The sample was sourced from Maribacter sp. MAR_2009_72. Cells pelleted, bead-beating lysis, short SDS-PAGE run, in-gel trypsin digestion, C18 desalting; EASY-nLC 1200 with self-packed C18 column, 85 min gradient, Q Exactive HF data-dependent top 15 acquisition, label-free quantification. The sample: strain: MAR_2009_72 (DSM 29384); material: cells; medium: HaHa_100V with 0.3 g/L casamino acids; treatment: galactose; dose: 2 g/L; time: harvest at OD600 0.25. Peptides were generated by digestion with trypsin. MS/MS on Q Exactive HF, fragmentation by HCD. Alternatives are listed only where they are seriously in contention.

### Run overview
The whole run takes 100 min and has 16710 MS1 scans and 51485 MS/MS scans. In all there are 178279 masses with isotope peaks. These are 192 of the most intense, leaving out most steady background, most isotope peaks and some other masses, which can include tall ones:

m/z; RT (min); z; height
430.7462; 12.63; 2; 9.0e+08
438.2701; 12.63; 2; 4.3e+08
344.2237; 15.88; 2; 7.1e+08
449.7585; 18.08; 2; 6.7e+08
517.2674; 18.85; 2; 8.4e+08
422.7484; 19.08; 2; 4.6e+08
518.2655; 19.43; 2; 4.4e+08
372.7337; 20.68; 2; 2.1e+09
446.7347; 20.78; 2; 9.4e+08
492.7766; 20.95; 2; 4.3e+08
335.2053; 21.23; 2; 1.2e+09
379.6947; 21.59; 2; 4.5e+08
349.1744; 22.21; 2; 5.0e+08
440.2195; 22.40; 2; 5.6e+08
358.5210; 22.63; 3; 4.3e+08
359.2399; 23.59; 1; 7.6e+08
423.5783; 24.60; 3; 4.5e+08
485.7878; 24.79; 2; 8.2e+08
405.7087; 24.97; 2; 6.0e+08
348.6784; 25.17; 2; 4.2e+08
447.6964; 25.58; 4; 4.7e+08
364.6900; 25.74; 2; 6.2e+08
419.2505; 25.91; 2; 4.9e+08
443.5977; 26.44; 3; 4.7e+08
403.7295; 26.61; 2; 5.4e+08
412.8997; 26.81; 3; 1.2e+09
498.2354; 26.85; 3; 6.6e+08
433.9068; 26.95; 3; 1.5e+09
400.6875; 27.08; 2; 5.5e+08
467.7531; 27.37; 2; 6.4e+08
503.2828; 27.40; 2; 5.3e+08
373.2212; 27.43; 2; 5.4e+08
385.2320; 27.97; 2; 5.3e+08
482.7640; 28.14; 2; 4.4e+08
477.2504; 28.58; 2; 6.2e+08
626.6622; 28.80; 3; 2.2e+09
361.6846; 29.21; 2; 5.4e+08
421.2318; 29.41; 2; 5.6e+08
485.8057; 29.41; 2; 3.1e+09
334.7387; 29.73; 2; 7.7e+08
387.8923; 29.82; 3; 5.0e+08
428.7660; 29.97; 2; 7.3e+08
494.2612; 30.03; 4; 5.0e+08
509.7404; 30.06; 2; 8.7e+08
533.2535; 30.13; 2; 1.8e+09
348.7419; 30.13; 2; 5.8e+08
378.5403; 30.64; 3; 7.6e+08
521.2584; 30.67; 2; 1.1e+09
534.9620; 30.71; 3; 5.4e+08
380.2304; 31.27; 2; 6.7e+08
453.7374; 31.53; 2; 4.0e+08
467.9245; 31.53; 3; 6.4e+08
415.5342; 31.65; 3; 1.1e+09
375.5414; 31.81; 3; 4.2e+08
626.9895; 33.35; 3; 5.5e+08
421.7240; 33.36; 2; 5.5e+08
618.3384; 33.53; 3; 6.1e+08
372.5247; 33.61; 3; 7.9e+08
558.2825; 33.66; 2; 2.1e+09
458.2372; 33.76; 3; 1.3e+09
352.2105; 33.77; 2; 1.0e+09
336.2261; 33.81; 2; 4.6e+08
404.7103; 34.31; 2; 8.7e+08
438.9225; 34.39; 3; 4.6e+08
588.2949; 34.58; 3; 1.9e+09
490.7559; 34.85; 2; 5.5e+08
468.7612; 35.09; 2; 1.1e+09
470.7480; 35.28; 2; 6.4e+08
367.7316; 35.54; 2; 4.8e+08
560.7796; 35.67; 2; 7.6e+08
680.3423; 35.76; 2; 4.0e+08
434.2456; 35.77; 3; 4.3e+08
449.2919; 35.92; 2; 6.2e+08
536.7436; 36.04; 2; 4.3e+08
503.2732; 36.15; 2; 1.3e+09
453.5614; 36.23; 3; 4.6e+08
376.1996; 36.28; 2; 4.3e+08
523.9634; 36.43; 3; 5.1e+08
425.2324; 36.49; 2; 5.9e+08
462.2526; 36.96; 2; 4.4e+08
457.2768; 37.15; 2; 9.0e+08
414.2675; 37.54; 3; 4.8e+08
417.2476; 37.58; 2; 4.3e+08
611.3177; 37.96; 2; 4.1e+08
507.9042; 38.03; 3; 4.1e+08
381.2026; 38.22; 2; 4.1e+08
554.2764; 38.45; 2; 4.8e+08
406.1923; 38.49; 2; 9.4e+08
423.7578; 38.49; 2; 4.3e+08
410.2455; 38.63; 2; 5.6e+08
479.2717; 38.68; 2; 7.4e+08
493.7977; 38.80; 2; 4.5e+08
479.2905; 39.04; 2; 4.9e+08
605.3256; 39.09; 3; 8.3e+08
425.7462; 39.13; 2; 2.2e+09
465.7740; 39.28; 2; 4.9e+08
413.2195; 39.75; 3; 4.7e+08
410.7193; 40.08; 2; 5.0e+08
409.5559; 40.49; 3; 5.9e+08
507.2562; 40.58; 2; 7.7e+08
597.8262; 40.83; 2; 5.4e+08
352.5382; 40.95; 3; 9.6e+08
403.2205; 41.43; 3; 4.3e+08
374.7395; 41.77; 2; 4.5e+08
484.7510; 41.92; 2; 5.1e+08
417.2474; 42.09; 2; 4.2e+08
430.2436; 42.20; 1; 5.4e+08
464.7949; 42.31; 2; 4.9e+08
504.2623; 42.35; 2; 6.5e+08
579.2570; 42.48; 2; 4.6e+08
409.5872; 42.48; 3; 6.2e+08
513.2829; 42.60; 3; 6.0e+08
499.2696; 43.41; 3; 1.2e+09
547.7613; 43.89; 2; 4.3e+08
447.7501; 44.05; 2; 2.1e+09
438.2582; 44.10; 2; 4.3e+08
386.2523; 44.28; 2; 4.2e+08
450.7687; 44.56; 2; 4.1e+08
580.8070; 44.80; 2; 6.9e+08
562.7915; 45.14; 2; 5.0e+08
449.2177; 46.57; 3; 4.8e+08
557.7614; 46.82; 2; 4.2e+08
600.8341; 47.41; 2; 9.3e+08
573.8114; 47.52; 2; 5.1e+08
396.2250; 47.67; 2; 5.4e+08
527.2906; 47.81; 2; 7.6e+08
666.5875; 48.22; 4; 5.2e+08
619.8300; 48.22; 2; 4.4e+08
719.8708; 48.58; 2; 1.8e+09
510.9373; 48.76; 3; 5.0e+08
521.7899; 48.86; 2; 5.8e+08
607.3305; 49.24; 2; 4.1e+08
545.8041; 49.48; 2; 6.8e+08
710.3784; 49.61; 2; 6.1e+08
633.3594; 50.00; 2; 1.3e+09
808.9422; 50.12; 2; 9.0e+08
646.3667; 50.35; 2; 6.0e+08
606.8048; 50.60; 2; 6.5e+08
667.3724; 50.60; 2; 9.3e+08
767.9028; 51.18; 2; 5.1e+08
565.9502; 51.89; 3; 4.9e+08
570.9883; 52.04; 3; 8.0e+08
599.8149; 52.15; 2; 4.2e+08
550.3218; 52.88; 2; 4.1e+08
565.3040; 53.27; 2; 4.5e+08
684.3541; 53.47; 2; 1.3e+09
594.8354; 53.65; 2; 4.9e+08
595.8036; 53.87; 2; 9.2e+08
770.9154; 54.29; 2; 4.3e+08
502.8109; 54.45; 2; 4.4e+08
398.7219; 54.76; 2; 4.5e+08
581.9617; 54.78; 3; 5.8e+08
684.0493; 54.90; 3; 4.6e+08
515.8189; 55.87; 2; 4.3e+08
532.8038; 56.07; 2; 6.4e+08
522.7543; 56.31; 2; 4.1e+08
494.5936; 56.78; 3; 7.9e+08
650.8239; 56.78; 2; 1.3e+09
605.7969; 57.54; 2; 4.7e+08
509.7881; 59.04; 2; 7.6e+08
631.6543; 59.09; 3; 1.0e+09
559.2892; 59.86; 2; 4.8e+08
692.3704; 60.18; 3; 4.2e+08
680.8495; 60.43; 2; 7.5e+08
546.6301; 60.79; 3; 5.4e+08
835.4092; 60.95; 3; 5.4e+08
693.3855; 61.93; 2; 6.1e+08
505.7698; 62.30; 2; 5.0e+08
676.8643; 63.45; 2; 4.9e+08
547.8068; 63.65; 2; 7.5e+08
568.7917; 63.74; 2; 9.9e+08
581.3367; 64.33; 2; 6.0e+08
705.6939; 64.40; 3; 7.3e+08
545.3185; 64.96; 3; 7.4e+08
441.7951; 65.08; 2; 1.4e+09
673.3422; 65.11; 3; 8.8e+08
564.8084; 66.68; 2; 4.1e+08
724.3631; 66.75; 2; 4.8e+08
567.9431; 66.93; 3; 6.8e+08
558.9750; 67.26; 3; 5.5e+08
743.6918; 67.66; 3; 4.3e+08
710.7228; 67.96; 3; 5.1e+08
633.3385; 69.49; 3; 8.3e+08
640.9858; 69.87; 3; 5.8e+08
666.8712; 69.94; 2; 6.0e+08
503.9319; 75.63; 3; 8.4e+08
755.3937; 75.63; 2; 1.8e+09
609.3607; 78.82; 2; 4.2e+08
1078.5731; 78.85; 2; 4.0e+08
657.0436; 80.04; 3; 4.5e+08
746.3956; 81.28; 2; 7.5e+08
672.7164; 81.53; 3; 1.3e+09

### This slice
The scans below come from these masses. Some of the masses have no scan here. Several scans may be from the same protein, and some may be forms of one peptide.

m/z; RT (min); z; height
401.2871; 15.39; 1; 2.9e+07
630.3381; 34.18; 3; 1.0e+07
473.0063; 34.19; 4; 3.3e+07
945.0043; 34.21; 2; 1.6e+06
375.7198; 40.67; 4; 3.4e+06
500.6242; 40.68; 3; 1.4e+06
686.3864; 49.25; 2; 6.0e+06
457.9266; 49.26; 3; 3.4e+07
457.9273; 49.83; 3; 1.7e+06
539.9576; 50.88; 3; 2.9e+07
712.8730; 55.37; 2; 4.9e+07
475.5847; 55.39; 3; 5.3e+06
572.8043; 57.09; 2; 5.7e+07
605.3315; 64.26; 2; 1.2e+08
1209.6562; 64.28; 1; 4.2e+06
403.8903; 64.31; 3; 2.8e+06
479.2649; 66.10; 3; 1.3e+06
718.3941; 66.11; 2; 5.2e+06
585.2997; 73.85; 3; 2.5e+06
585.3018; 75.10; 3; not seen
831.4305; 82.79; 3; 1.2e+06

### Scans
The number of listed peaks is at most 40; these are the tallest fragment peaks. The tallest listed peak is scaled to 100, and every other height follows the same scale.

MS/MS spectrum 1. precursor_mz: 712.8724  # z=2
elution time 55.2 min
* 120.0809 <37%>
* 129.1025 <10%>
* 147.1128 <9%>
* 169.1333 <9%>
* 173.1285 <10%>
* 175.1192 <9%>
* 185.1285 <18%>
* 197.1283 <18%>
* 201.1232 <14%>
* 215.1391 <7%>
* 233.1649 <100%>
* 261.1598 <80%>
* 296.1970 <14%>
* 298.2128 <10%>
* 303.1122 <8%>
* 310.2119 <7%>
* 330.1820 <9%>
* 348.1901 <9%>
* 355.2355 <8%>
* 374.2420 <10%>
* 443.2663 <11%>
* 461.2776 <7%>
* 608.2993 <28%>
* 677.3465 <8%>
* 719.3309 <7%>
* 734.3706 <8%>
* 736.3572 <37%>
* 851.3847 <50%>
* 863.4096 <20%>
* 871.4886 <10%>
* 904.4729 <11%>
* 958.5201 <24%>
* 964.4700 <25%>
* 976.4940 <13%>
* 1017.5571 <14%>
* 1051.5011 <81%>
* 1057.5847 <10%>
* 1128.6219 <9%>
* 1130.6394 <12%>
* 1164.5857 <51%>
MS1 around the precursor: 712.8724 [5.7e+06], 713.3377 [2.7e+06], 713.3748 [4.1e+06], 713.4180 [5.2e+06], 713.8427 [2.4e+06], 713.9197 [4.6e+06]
Assigned peaks:
175.1192  y1 +R
608.2993  y6
736.3572  y7 +Q
851.3847  y8 +D
964.4700  y9 +L
1051.5011  y10 +S
1164.5857  y11 +I
261.1598  b2 +FI
374.2420  b3 +I
461.2776  b4 +S
719.3309  y7-NH3
443.2663  b4-H2O
233.1649  a2
173.1285  int IS-CO
201.1232  int IS
120.0809  imm F
Top hit: FIISLDQGTTSSR
Reliability: almost certain, 99%
Protein: Glycerol kinase (glpK, A0ABY0UYP2, Maribacter dokdonensis)
Likely co-fragmented peptide: GMNFIEATVDSNK [z=2] - y1 147.1128, b3 303.1122, y3 348.1901, y7 734.3706, y8 863.4096, y9 976.4940

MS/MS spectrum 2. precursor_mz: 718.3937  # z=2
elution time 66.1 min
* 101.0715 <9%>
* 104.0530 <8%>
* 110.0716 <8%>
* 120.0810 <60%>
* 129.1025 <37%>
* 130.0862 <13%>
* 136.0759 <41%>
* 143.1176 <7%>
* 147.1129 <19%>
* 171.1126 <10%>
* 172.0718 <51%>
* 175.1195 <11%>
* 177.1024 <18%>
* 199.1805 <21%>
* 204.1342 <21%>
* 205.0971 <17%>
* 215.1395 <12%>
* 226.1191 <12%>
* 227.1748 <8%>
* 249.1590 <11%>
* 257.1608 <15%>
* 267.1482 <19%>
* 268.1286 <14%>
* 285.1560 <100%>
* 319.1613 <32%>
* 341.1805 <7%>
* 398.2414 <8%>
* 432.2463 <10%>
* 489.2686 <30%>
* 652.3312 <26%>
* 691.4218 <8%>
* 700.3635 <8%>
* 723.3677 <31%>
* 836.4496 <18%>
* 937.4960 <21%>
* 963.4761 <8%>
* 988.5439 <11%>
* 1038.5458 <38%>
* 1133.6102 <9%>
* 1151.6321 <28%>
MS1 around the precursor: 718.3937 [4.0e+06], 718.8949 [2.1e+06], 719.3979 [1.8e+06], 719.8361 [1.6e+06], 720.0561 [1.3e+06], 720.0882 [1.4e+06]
Assigned peaks:
147.1129  y1 +K
204.1342  y2 +G
319.1613  y3 +D
432.2463  y4 +L
489.2686  y5 +G
652.3312  y6 +Y
723.3677  y7 +A
836.4496  y8 +I
937.4960  y9 +T
1038.5458  y10 +T
1151.6321  y11 +L
172.0718  b2 +NG
285.1560  b3 +L
398.2414  b4 +L
129.1025  y1-H2O
130.0862  y1-NH3
267.1482  b3-H2O
268.1286  b3-NH3
257.1608  a3
143.1176  int GL-CO
171.1126  int GL
199.1805  int LL-CO
215.1395  int LT
227.1748  int LL
136.0759  imm Y
Top hit: NGLLTTIAYGLDGK
Reliability: almost certain, 99%
Protein: Glycerol kinase (glpK, A0ABY0UYP2, Maribacter dokdonensis) (or a close relative)

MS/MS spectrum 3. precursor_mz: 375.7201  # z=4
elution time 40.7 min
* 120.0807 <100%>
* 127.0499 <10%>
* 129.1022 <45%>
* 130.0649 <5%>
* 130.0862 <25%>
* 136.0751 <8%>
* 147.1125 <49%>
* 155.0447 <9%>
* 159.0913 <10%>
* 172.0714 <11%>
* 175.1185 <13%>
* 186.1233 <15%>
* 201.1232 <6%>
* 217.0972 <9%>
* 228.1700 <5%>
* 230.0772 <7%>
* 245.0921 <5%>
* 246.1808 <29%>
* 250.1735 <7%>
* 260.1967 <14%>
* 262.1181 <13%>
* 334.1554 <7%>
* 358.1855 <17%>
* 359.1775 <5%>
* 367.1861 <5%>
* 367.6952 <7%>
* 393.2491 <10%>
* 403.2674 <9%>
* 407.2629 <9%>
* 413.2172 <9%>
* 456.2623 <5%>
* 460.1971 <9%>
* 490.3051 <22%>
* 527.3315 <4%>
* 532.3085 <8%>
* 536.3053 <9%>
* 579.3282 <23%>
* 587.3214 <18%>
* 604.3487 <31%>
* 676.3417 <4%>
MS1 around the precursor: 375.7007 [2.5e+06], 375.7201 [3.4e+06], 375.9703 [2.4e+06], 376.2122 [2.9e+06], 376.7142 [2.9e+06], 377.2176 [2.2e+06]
Assigned peaks:
147.1125  y1 +K
403.2674  y4 +GAK
532.3085  y5 +E
228.1700  b2 +VK
527.3315  b4 +WI
129.1022  y1-H2O
130.0862  y1-NH3
159.0913  imm W
Top hit: VKWILDNVEGAKK
Reliability: highly likely, 90%
Protein: Glycerol kinase (glpK, A0ABY0UYP2, Maribacter dokdonensis)

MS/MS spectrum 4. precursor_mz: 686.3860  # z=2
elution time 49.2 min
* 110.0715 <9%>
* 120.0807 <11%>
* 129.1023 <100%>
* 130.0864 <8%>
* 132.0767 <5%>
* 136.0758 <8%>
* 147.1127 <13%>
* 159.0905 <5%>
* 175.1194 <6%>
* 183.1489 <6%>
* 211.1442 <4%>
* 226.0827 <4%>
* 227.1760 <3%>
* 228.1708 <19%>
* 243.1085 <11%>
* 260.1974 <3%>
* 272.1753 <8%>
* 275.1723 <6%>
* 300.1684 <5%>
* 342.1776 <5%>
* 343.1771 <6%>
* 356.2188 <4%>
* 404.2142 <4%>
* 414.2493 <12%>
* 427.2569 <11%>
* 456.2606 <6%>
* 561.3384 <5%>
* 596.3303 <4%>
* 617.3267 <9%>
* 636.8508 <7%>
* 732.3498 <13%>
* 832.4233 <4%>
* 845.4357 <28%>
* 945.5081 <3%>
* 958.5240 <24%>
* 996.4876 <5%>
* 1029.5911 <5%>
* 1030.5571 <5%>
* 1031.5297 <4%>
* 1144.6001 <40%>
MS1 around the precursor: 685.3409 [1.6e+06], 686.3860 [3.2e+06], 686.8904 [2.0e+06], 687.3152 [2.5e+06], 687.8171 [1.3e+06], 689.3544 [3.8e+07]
Compared with scan 3, this peptide measures about 128.09 Da lighter. The peaks in common include scan 3's b2 and y1. Shifted by that mass: scan 3's y4 to 275.1723 (y3 here), y5 to 404.2142 (y4 here).
Assigned peaks:
147.1127  y1 +K
275.1723  y3 +GA
404.2142  y4 +E
617.3267  y6 +NV
732.3498  y7 +D
845.4357  y8 +L
958.5240  y9 +I
1144.6001  y10 +W
636.8508  y11^2 +K
228.1708  b2 +VK
414.2493  b3 +W
129.1023  y1-H2O
130.0864  y1-NH3
211.1442  b2-NH3
227.1760  int IL
272.1753  int WI-CO
300.1684  int WI
159.0905  imm W
Top hit: VKWILDNVEGAK
Reliability: almost certain, 99%
Protein: Glycerol kinase (glpK, A0ABY0UYP2, Maribacter dokdonensis)

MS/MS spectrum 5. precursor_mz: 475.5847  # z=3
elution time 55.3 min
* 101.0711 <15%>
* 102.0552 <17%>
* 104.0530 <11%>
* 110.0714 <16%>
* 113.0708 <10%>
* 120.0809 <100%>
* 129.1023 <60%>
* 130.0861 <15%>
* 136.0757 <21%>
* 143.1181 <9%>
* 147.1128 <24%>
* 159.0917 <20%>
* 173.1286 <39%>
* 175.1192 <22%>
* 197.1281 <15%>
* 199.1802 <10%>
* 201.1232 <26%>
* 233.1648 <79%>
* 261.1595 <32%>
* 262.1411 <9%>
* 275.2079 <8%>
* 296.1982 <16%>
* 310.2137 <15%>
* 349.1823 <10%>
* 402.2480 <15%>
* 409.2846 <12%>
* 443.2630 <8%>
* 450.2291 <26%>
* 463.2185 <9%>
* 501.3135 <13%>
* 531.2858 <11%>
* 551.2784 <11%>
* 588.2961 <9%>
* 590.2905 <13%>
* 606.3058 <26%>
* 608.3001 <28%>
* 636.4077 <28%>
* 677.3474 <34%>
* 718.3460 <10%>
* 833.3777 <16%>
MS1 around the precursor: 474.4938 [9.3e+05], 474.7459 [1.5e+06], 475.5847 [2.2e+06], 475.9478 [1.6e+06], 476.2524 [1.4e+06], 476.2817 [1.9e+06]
Same neutral mass as scan 1, at another charge and at about the same time. The peaks in common include that scan's b2, y1 and y6.
Assigned peaks:
175.1192  y1 +R
349.1823  y3 +SS
450.2291  y4 +T
551.2784  y5 +T
608.3001  y6 +G
261.1595  b2 +FI
590.2905  y6-H2O
718.3460  y7-H2O
833.3777  y8-H2O
443.2630  b4-H2O
233.1648  a2
173.1286  int IS-CO
201.1232  int IS
101.0711  imm Q
120.0809  imm F
Top hit: FIISLDQGTTSSR
Reliability: almost certain, 99%
Protein: Glycerol kinase (glpK, A0ABY0UYP2, Maribacter dokdonensis)
Likely co-fragmented peptide: VPVIINIAEQTTK [z=3] - y1 147.1128, b2 197.1281, b3 296.1982, y5 606.3058, b6 636.4077, y6 677.3474

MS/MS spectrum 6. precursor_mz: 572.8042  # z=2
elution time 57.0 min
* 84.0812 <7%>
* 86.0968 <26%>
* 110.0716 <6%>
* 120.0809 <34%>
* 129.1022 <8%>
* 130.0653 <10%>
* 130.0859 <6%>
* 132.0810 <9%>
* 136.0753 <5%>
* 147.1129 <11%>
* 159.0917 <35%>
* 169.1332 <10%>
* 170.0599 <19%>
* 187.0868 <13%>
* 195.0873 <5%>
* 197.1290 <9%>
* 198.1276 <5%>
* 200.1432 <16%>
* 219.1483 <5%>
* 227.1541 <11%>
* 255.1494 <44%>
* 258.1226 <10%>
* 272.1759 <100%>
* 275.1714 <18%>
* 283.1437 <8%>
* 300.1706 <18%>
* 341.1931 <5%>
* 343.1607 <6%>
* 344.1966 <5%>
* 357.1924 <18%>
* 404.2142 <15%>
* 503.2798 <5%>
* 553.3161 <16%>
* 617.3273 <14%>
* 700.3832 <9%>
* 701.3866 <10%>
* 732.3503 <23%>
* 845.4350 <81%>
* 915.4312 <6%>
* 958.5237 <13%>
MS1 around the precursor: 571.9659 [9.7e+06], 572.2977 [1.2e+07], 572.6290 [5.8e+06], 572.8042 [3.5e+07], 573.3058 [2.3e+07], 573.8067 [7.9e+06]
Relative to scan 4, the neutral mass is about 227.16 Da lighter. The peaks in common include scan 4's y1, y3, y4, y6, y7, y8 and y9.
Assigned peaks:
147.1129  y1 +K
275.1714  y3 +GA
404.2142  y4 +E
503.2798  y5 +V
617.3273  y6 +N
732.3503  y7 +D
845.4350  y8 +L
958.5237  y9 +I
300.1706  b2 +WI
129.1022  y1-H2O
130.0859  y1-NH3
272.1759  a2
343.1607  int LDN
84.0812  imm K-NH3
86.0968  imm L/I
159.0917  imm W
Top hit: WILDNVEGAK
Reliability: almost certain, 99%
Protein: Glycerol kinase (glpK, A0ABY0UYP2, Maribacter dokdonensis)

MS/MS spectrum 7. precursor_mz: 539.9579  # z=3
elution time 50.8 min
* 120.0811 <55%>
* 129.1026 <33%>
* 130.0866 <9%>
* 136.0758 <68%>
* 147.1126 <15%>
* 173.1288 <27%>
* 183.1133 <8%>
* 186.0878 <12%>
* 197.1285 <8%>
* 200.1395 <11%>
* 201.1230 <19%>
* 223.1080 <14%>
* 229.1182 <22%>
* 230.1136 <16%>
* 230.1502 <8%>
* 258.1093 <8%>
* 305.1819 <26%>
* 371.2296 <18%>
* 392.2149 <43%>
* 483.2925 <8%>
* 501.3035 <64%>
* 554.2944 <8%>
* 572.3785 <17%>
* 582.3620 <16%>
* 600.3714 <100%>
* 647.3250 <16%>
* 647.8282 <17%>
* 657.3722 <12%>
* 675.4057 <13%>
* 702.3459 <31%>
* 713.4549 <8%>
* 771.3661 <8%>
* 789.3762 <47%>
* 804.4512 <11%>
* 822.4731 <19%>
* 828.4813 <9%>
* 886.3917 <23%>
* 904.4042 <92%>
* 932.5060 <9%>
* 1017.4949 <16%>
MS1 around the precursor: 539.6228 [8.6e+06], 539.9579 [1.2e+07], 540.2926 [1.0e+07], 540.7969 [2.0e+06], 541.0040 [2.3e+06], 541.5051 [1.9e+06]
Assigned peaks:
147.1126  y1 +K
305.1819  y3 +GT
392.2149  y4 +S
702.3459  y6 +YF
789.3762  y7 +S
904.4042  y8 +D
1017.4949  y9 +I
230.1502  b2 +KT
501.3035  b5 +TGL
600.3714  b6 +V
713.4549  b7 +I
828.4813  b8 +D
129.1026  y1-H2O
130.0866  y1-NH3
771.3661  y7-H2O
886.3917  y8-H2O
483.2925  b5-H2O
582.3620  b6-H2O
572.3785  a6
201.1230  int ID-CO
229.1182  int ID
371.2296  int TGLV
120.0811  imm F
136.0758  imm Y
Top hit: KTTGLVIDSYFSGTK as its M+1 isotope
Reliability: almost certain, 99%
Protein: Glycerol kinase (glpK, A0ABY0UYP2, Maribacter dokdonensis)

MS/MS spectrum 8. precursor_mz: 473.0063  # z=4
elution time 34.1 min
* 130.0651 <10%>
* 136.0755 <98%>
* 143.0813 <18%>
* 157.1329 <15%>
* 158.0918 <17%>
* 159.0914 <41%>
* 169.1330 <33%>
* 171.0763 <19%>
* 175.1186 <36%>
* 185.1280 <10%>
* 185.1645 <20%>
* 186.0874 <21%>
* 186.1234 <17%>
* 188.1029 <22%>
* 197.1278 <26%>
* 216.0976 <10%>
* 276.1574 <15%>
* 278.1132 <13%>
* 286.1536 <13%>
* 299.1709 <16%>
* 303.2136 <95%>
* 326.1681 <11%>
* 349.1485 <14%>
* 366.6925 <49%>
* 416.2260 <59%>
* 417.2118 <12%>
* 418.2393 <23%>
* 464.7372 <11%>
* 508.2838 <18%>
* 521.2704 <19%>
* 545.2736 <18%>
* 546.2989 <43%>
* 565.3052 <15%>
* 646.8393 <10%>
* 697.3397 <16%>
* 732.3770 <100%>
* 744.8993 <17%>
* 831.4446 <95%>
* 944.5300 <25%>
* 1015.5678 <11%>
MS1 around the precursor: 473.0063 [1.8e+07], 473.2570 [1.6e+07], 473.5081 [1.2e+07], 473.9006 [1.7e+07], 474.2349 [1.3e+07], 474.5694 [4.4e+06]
Assigned peaks:
175.1186  y1 +R
303.2136  y2 +K
418.2393  y3 +D
546.2989  y4 +Q
732.3770  y5 +W
366.6925  y5^2
831.4446  y6 +V
416.2260  y6^2
944.5300  y7 +I
1015.5678  y8 +A
508.2838  y8^2
565.3052  y9^2 +N
646.8393  y10^2 +Y
744.8993  y12^2 +PV
216.0976  b2 +NT
299.1709  b6^2
158.0918  y1-NH3
521.2704  b10-NH3^2
188.1029  a2
157.1329  int AI-CO
169.1330  int PV-CO
185.1280  int AI
186.0874  int NA
186.1234  int GK
197.1278  int PV
278.1132  int YN
286.1536  int VW
349.1485  int YNA
545.2736  int PVYNA
136.0755  imm Y
159.0914  imm W
Top hit: NTGKPVYNAIVWQDKR
Reliability: almost certain, 99%
Protein: a variant or close relative of Glycerol kinase (glpK, A0ABY0UYP2, Maribacter dokdonensis)

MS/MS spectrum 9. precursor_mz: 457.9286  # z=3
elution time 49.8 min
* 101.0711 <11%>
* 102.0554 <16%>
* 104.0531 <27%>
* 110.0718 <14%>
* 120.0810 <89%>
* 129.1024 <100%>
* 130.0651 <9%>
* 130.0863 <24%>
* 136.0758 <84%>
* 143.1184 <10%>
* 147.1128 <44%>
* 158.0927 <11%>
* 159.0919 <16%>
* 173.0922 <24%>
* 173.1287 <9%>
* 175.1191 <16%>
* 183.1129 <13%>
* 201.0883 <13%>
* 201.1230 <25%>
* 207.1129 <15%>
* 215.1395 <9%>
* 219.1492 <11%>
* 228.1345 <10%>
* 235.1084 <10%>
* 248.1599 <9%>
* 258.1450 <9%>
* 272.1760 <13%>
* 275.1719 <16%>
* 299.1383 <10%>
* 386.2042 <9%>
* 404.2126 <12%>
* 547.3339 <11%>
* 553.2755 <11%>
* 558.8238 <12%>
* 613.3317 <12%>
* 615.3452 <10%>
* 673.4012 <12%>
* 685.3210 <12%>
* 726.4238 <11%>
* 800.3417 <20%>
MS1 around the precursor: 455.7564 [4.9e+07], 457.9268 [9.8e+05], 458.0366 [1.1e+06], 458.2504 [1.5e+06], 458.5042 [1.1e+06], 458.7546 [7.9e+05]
Same neutral mass as scan 4, at another charge. The peaks in common include that scan's y1, y3 and y4.
Assigned peaks:
147.1128  y1 +K
275.1719  y3 +GA
404.2126  y4 +E
613.3317  b11^2
129.1024  y1-H2O
130.0863  y1-NH3
201.1230  y2-NH3
258.1450  y3-NH3
386.2042  y4-H2O
102.0554  imm E
159.0919  imm W
Top hit: VKWILDNVEGAK
Reliability: more likely than not, 80%
Other candidates: other (less likely, 20%)
Protein: Glycerol kinase (glpK, A0ABY0UYP2, Maribacter dokdonensis), if the peptide is right

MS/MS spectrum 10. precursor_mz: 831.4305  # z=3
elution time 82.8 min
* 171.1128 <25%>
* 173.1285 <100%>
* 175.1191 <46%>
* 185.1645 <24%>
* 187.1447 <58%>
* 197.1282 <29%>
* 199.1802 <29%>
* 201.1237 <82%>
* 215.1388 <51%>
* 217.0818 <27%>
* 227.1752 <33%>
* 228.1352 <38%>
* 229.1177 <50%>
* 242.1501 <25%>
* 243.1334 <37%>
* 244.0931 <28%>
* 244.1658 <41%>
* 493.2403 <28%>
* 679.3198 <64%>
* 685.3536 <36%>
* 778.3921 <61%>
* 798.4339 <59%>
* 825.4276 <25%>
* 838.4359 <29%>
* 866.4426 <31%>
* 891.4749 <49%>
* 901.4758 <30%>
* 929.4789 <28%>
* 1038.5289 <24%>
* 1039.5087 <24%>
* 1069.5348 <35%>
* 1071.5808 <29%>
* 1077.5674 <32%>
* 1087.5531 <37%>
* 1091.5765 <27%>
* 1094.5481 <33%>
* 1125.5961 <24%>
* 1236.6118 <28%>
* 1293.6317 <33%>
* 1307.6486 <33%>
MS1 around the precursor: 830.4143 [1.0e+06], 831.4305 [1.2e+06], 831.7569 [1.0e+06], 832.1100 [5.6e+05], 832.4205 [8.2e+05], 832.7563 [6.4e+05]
Assigned peaks:
493.2403  y4
679.3198  y5 +W
778.3921  y6 +V
891.4749  y7 +L
1077.5674  y8 +W
1293.6317  y10 +DT
1038.5289  y18-H2O^2
1069.5348  b11-NH3
825.4276  precursor-H2O^3
244.0931  int AGD
Top hit: KAQAGDLLMGTIDTWLVWNMTK
Reliability: highly likely, 90%
Protein: Glycerol kinase (glpK, A0ABY0UYP2, Maribacter dokdonensis)

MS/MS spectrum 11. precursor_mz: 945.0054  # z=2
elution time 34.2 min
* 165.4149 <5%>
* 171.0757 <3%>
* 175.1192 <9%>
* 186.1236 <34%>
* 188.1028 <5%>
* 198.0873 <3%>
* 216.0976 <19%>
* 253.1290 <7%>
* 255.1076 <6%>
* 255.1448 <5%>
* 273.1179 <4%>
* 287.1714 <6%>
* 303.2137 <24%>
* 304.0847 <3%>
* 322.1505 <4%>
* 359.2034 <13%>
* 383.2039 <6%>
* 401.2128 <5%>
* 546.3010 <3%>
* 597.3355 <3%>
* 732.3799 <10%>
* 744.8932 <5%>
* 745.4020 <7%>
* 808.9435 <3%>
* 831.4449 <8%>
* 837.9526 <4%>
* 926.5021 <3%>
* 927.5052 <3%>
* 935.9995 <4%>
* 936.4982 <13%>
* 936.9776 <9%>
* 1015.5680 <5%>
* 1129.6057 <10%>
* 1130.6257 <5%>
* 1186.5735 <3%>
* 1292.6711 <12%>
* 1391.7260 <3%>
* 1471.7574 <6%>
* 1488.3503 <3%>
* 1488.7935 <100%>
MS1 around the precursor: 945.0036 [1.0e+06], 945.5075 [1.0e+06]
Same neutral mass as scan 8, at another charge and at about the same time. The peaks in common include that scan's b2, y1, y2, y4, y5, y6, y8 and y12^2.
Assigned peaks:
175.1192  y1 +R
303.2137  y2 +K
546.3010  y4 +QD
732.3799  y5 +W
831.4449  y6 +V
1015.5680  y8 +AI
1129.6057  y9 +N
1292.6711  y10 +Y
1391.7260  y11 +V
1488.7935  y12 +P
744.8932  y12^2
808.9435  y13^2 +K
216.0976  b2 +NT
273.1179  b3 +G
401.2128  b4 +K
597.3355  b6 +PV
1471.7574  b13
927.5052  y7-NH3
198.0873  b2-H2O
255.1076  b3-H2O
383.2039  b4-H2O
188.1028  a2
935.9995  precursor-H2O^2
936.4982  precursor-NH3^2
186.1236  int GK
287.1714  int TGK
Top hit: NTGKPVYNAIVWQDKR
Reliability: almost certain, 99%
Protein: a variant or close relative of Glycerol kinase (glpK, A0ABY0UYP2, Maribacter dokdonensis)

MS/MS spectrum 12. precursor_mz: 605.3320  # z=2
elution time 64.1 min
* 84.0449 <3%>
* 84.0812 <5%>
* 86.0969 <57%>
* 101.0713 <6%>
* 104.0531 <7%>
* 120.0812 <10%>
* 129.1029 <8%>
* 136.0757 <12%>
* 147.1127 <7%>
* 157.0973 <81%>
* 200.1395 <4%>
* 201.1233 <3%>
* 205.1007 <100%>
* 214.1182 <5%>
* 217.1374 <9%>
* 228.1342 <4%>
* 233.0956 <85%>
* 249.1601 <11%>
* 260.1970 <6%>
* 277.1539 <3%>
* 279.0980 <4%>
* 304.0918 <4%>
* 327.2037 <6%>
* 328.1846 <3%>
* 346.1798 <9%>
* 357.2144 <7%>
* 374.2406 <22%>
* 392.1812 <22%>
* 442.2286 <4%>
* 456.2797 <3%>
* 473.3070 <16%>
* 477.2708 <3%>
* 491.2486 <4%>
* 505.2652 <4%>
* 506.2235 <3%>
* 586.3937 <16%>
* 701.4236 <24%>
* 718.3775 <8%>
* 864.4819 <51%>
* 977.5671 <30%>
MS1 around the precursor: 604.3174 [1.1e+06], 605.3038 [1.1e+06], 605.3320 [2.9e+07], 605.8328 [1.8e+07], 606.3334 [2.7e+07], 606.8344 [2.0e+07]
Assigned peaks:
147.1127  y1 +K
260.1970  y2 +L
374.2406  y3 +N
473.3070  y4 +V
586.3937  y5 +I
701.4236  y6 +D
864.4819  y7 +Y
977.5671  y8 +I
233.0956  b2 +TM
346.1798  b3 +I
129.1029  y1-H2O
357.2144  y3-NH3
456.2797  y4-NH3
205.1007  a2
200.1395  int NL-CO
214.1182  int VN
228.1342  int NL
249.1601  int IY-CO
277.1539  int IY
279.0980  int YD
327.2037  int IVN
328.1846  int DIV
392.1812  int IYD
442.2286  int DIVN
491.2486  int YDIV
505.2652  int IYDI
84.0812  imm K-NH3
86.0969  imm L/I
104.0531  imm M
136.0757  imm Y
Top hit: TMIYDIVNLK
Reliability: almost certain, 99%
Protein: Glycerol kinase (glpK, A0ABY0UYP2, Maribacter dokdonensis)

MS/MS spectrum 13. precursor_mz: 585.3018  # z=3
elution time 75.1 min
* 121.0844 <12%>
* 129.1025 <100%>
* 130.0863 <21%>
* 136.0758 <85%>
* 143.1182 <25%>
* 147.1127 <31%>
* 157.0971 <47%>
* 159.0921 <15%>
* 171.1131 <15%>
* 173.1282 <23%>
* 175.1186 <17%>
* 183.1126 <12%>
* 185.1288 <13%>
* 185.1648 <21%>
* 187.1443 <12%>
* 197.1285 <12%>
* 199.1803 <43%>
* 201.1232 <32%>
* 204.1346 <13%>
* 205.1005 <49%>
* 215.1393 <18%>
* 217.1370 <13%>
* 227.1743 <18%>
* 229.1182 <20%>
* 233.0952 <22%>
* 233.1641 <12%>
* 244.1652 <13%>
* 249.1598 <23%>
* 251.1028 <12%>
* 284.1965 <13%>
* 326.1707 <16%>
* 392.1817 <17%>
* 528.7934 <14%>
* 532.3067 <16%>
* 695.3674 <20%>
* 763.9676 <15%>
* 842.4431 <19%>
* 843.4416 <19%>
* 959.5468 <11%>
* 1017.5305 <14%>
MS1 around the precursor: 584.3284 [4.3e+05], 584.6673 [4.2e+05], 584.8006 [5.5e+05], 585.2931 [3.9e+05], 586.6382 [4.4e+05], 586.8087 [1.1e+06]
Relative to scan 12, this peptide measures about 544.23 Da heavier. The peaks in common include scan 12's b2 and y1. Shifted by that mass: that scan's y4 to 1017.5305 (y8 here).
Assigned peaks:
147.1127  y1 +K
1017.5305  y8
233.0952  b2 +TM
129.1025  y1-H2O
130.0863  y1-NH3
205.1005  a2
392.1817  int IYD
136.0758  imm Y
159.0921  imm W
Top hit: TMIYDIVNLKWDDK
Reliability: about even, 60%
Other candidates: other (about even, 40%)
Protein: Glycerol kinase (glpK, A0ABY0UYP2, Maribacter dokdonensis), if the peptide is right

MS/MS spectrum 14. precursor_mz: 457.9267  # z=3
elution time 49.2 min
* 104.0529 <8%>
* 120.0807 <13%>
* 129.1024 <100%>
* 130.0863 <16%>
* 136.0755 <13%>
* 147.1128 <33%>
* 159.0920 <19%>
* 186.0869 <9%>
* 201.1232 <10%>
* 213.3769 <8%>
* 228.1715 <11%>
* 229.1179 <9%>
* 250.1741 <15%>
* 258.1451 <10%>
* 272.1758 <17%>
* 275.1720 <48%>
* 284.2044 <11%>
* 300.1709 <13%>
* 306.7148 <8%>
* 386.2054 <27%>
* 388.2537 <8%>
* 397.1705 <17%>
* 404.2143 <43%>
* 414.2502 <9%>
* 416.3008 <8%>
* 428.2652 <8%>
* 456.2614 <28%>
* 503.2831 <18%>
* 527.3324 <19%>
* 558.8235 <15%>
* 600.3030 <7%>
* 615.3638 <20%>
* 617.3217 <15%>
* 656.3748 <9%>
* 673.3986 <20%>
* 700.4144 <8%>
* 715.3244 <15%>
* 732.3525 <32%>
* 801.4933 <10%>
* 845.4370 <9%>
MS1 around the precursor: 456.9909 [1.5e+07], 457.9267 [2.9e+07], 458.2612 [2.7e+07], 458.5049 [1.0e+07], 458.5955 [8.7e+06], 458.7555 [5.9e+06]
The same neutral mass as scan 4, in a different charge state and at about the same time. The peaks in common include scan 4's b2, b3, y1, y3, y4, y6, y7 and y8.
Assigned peaks:
147.1128  y1 +K
275.1720  y3 +GA
404.2143  y4 +E
503.2831  y5 +V
617.3217  y6 +N
732.3525  y7 +D
845.4370  y8 +L
228.1715  b2 +VK
414.2502  b3 +W
527.3324  b4 +I
129.1024  y1-H2O
130.0863  y1-NH3
201.1232  y2-NH3
258.1451  y3-NH3
386.2054  y4-H2O
600.3030  y6-NH3
715.3244  y7-NH3
229.1179  int LD
272.1758  int WI-CO
300.1709  int WI
428.2652  int KWI
159.0920  imm W
Top hit: VKWILDNVEGAK
Reliability: almost certain, 99%
Protein: Glycerol kinase (glpK, A0ABY0UYP2, Maribacter dokdonensis)

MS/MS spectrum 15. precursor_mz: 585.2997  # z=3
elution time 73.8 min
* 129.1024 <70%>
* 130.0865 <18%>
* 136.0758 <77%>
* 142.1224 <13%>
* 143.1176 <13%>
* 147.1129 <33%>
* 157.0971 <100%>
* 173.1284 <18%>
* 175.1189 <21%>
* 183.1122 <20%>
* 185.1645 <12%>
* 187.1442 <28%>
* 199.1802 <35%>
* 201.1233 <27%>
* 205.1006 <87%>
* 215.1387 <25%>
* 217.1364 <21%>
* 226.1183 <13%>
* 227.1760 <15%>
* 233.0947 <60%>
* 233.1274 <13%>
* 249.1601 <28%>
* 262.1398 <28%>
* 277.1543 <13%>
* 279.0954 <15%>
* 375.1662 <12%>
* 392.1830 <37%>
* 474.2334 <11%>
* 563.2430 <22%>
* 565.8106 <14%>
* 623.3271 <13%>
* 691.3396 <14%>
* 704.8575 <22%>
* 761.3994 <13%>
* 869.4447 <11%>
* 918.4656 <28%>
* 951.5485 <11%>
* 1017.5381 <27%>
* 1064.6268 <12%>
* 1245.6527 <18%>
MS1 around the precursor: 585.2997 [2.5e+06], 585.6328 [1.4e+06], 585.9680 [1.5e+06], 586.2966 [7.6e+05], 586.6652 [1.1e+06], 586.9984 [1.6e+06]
Against scan 12, this peptide measures about 544.23 Da heavier. Shared peaks include that scan's b2 and y1. Shifted by that mass: that scan's y3 to 918.4656 (y7 here), y4 to 1017.5381 (y8 here), y6 to 1245.6527 (y10 here).
Assigned peaks:
147.1129  y1 +K
262.1398  y2 +D
563.2430  y4 +WD
691.3396  y5 +K
918.4656  y7 +NL
1017.5381  y8 +V
565.8106  y9^2 +I
1245.6527  y10 +D
623.3271  y10^2
704.8575  y11^2 +Y
761.3994  y12^2 +I
233.0947  b2 +TM
129.1024  y1-H2O
130.0865  y1-NH3
205.1006  a2
249.1601  int IY-CO
277.1543  int IY
279.0954  int YD
392.1830  int IYD
136.0758  imm Y
Top hit: TMIYDIVNLKWDDK
Reliability: almost certain, 99%
Protein: Glycerol kinase (glpK, A0ABY0UYP2, Maribacter dokdonensis)

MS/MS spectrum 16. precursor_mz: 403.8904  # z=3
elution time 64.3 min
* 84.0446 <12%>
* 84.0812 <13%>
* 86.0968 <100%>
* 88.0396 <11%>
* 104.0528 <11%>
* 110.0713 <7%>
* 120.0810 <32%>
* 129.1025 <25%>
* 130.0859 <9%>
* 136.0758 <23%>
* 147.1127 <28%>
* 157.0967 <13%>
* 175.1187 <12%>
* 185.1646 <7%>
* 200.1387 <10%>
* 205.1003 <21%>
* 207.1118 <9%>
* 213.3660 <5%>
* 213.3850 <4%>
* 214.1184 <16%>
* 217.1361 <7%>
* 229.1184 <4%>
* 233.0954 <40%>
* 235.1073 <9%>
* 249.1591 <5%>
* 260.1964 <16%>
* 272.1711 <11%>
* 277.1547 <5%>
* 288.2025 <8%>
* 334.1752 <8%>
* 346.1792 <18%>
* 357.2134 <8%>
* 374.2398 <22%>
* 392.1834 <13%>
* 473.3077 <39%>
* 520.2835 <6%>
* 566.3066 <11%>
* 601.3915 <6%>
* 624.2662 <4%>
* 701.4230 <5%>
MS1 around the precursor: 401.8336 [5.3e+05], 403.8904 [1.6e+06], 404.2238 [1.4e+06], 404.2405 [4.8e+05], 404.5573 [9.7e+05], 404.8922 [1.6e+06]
Same neutral mass as scan 12, at another charge and at about the same time. Shared peaks include that scan's b2, b3, y1, y2, y3, y4 and y6.
Assigned peaks:
147.1127  y1 +K
260.1964  y2 +L
374.2398  y3 +N
473.3077  y4 +V
701.4230  y6 +DI
233.0954  b2 +TM
346.1792  b3 +I
624.2662  b5 +YD
129.1025  y1-H2O
130.0859  y1-NH3
357.2134  y3-NH3
205.1003  a2
214.1184  int VN
229.1184  int DI
249.1591  int IY-CO
277.1547  int IY
392.1834  int IYD
84.0812  imm K-NH3
86.0968  imm L/I
88.0396  imm D
104.0528  imm M
136.0758  imm Y
Top hit: TMIYDIVNLK
Reliability: almost certain, 99%
Protein: Glycerol kinase (glpK, A0ABY0UYP2, Maribacter dokdonensis)

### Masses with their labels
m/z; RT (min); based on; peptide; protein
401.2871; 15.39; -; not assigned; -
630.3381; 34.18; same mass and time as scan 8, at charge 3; NTGKPVYNAIVWQDKR; a variant or close relative of glpK
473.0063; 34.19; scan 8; NTGKPVYNAIVWQDKR; a variant or close relative of glpK
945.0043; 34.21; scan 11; NTGKPVYNAIVWQDKR; a variant or close relative of glpK
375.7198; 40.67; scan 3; VKWILDNVEGAKK; glpK
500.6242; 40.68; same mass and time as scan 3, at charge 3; VKWILDNVEGAKK; glpK
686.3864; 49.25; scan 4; VKWILDNVEGAK; glpK
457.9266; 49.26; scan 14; VKWILDNVEGAK; glpK
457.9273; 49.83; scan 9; VKWILDNVEGAK (uncertain); glpK, if the peptide is right
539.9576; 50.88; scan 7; KTTGLVIDSYFSGTK as its M+1 isotope; glpK
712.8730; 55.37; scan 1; FIISLDQGTTSSR; glpK
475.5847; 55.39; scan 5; FIISLDQGTTSSR; glpK
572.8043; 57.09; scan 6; WILDNVEGAK; glpK
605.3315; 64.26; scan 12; TMIYDIVNLK; glpK
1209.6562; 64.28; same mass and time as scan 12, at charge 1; TMIYDIVNLK; glpK
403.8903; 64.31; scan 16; TMIYDIVNLK; glpK
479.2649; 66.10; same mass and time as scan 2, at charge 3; NGLLTTIAYGLDGK; glpK (or a close relative)
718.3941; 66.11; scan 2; NGLLTTIAYGLDGK; glpK (or a close relative)
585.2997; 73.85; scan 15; TMIYDIVNLKWDDK; glpK
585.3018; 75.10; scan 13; TMIYDIVNLKWDDK (uncertain); glpK, if the peptide is right
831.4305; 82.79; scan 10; KAQAGDLLMGTIDTWLVWNMTK; glpK

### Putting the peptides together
- Scans 1, 2, 3, 4, 5, 6, 7, 8, 10, 11, 12, 14, 15 and 16: 10 peptides of Glycerol kinase (glpK, A0ABY0UYP2, Maribacter dokdonensis) or of its close relatives. Scans 9 and 13 may belong here too.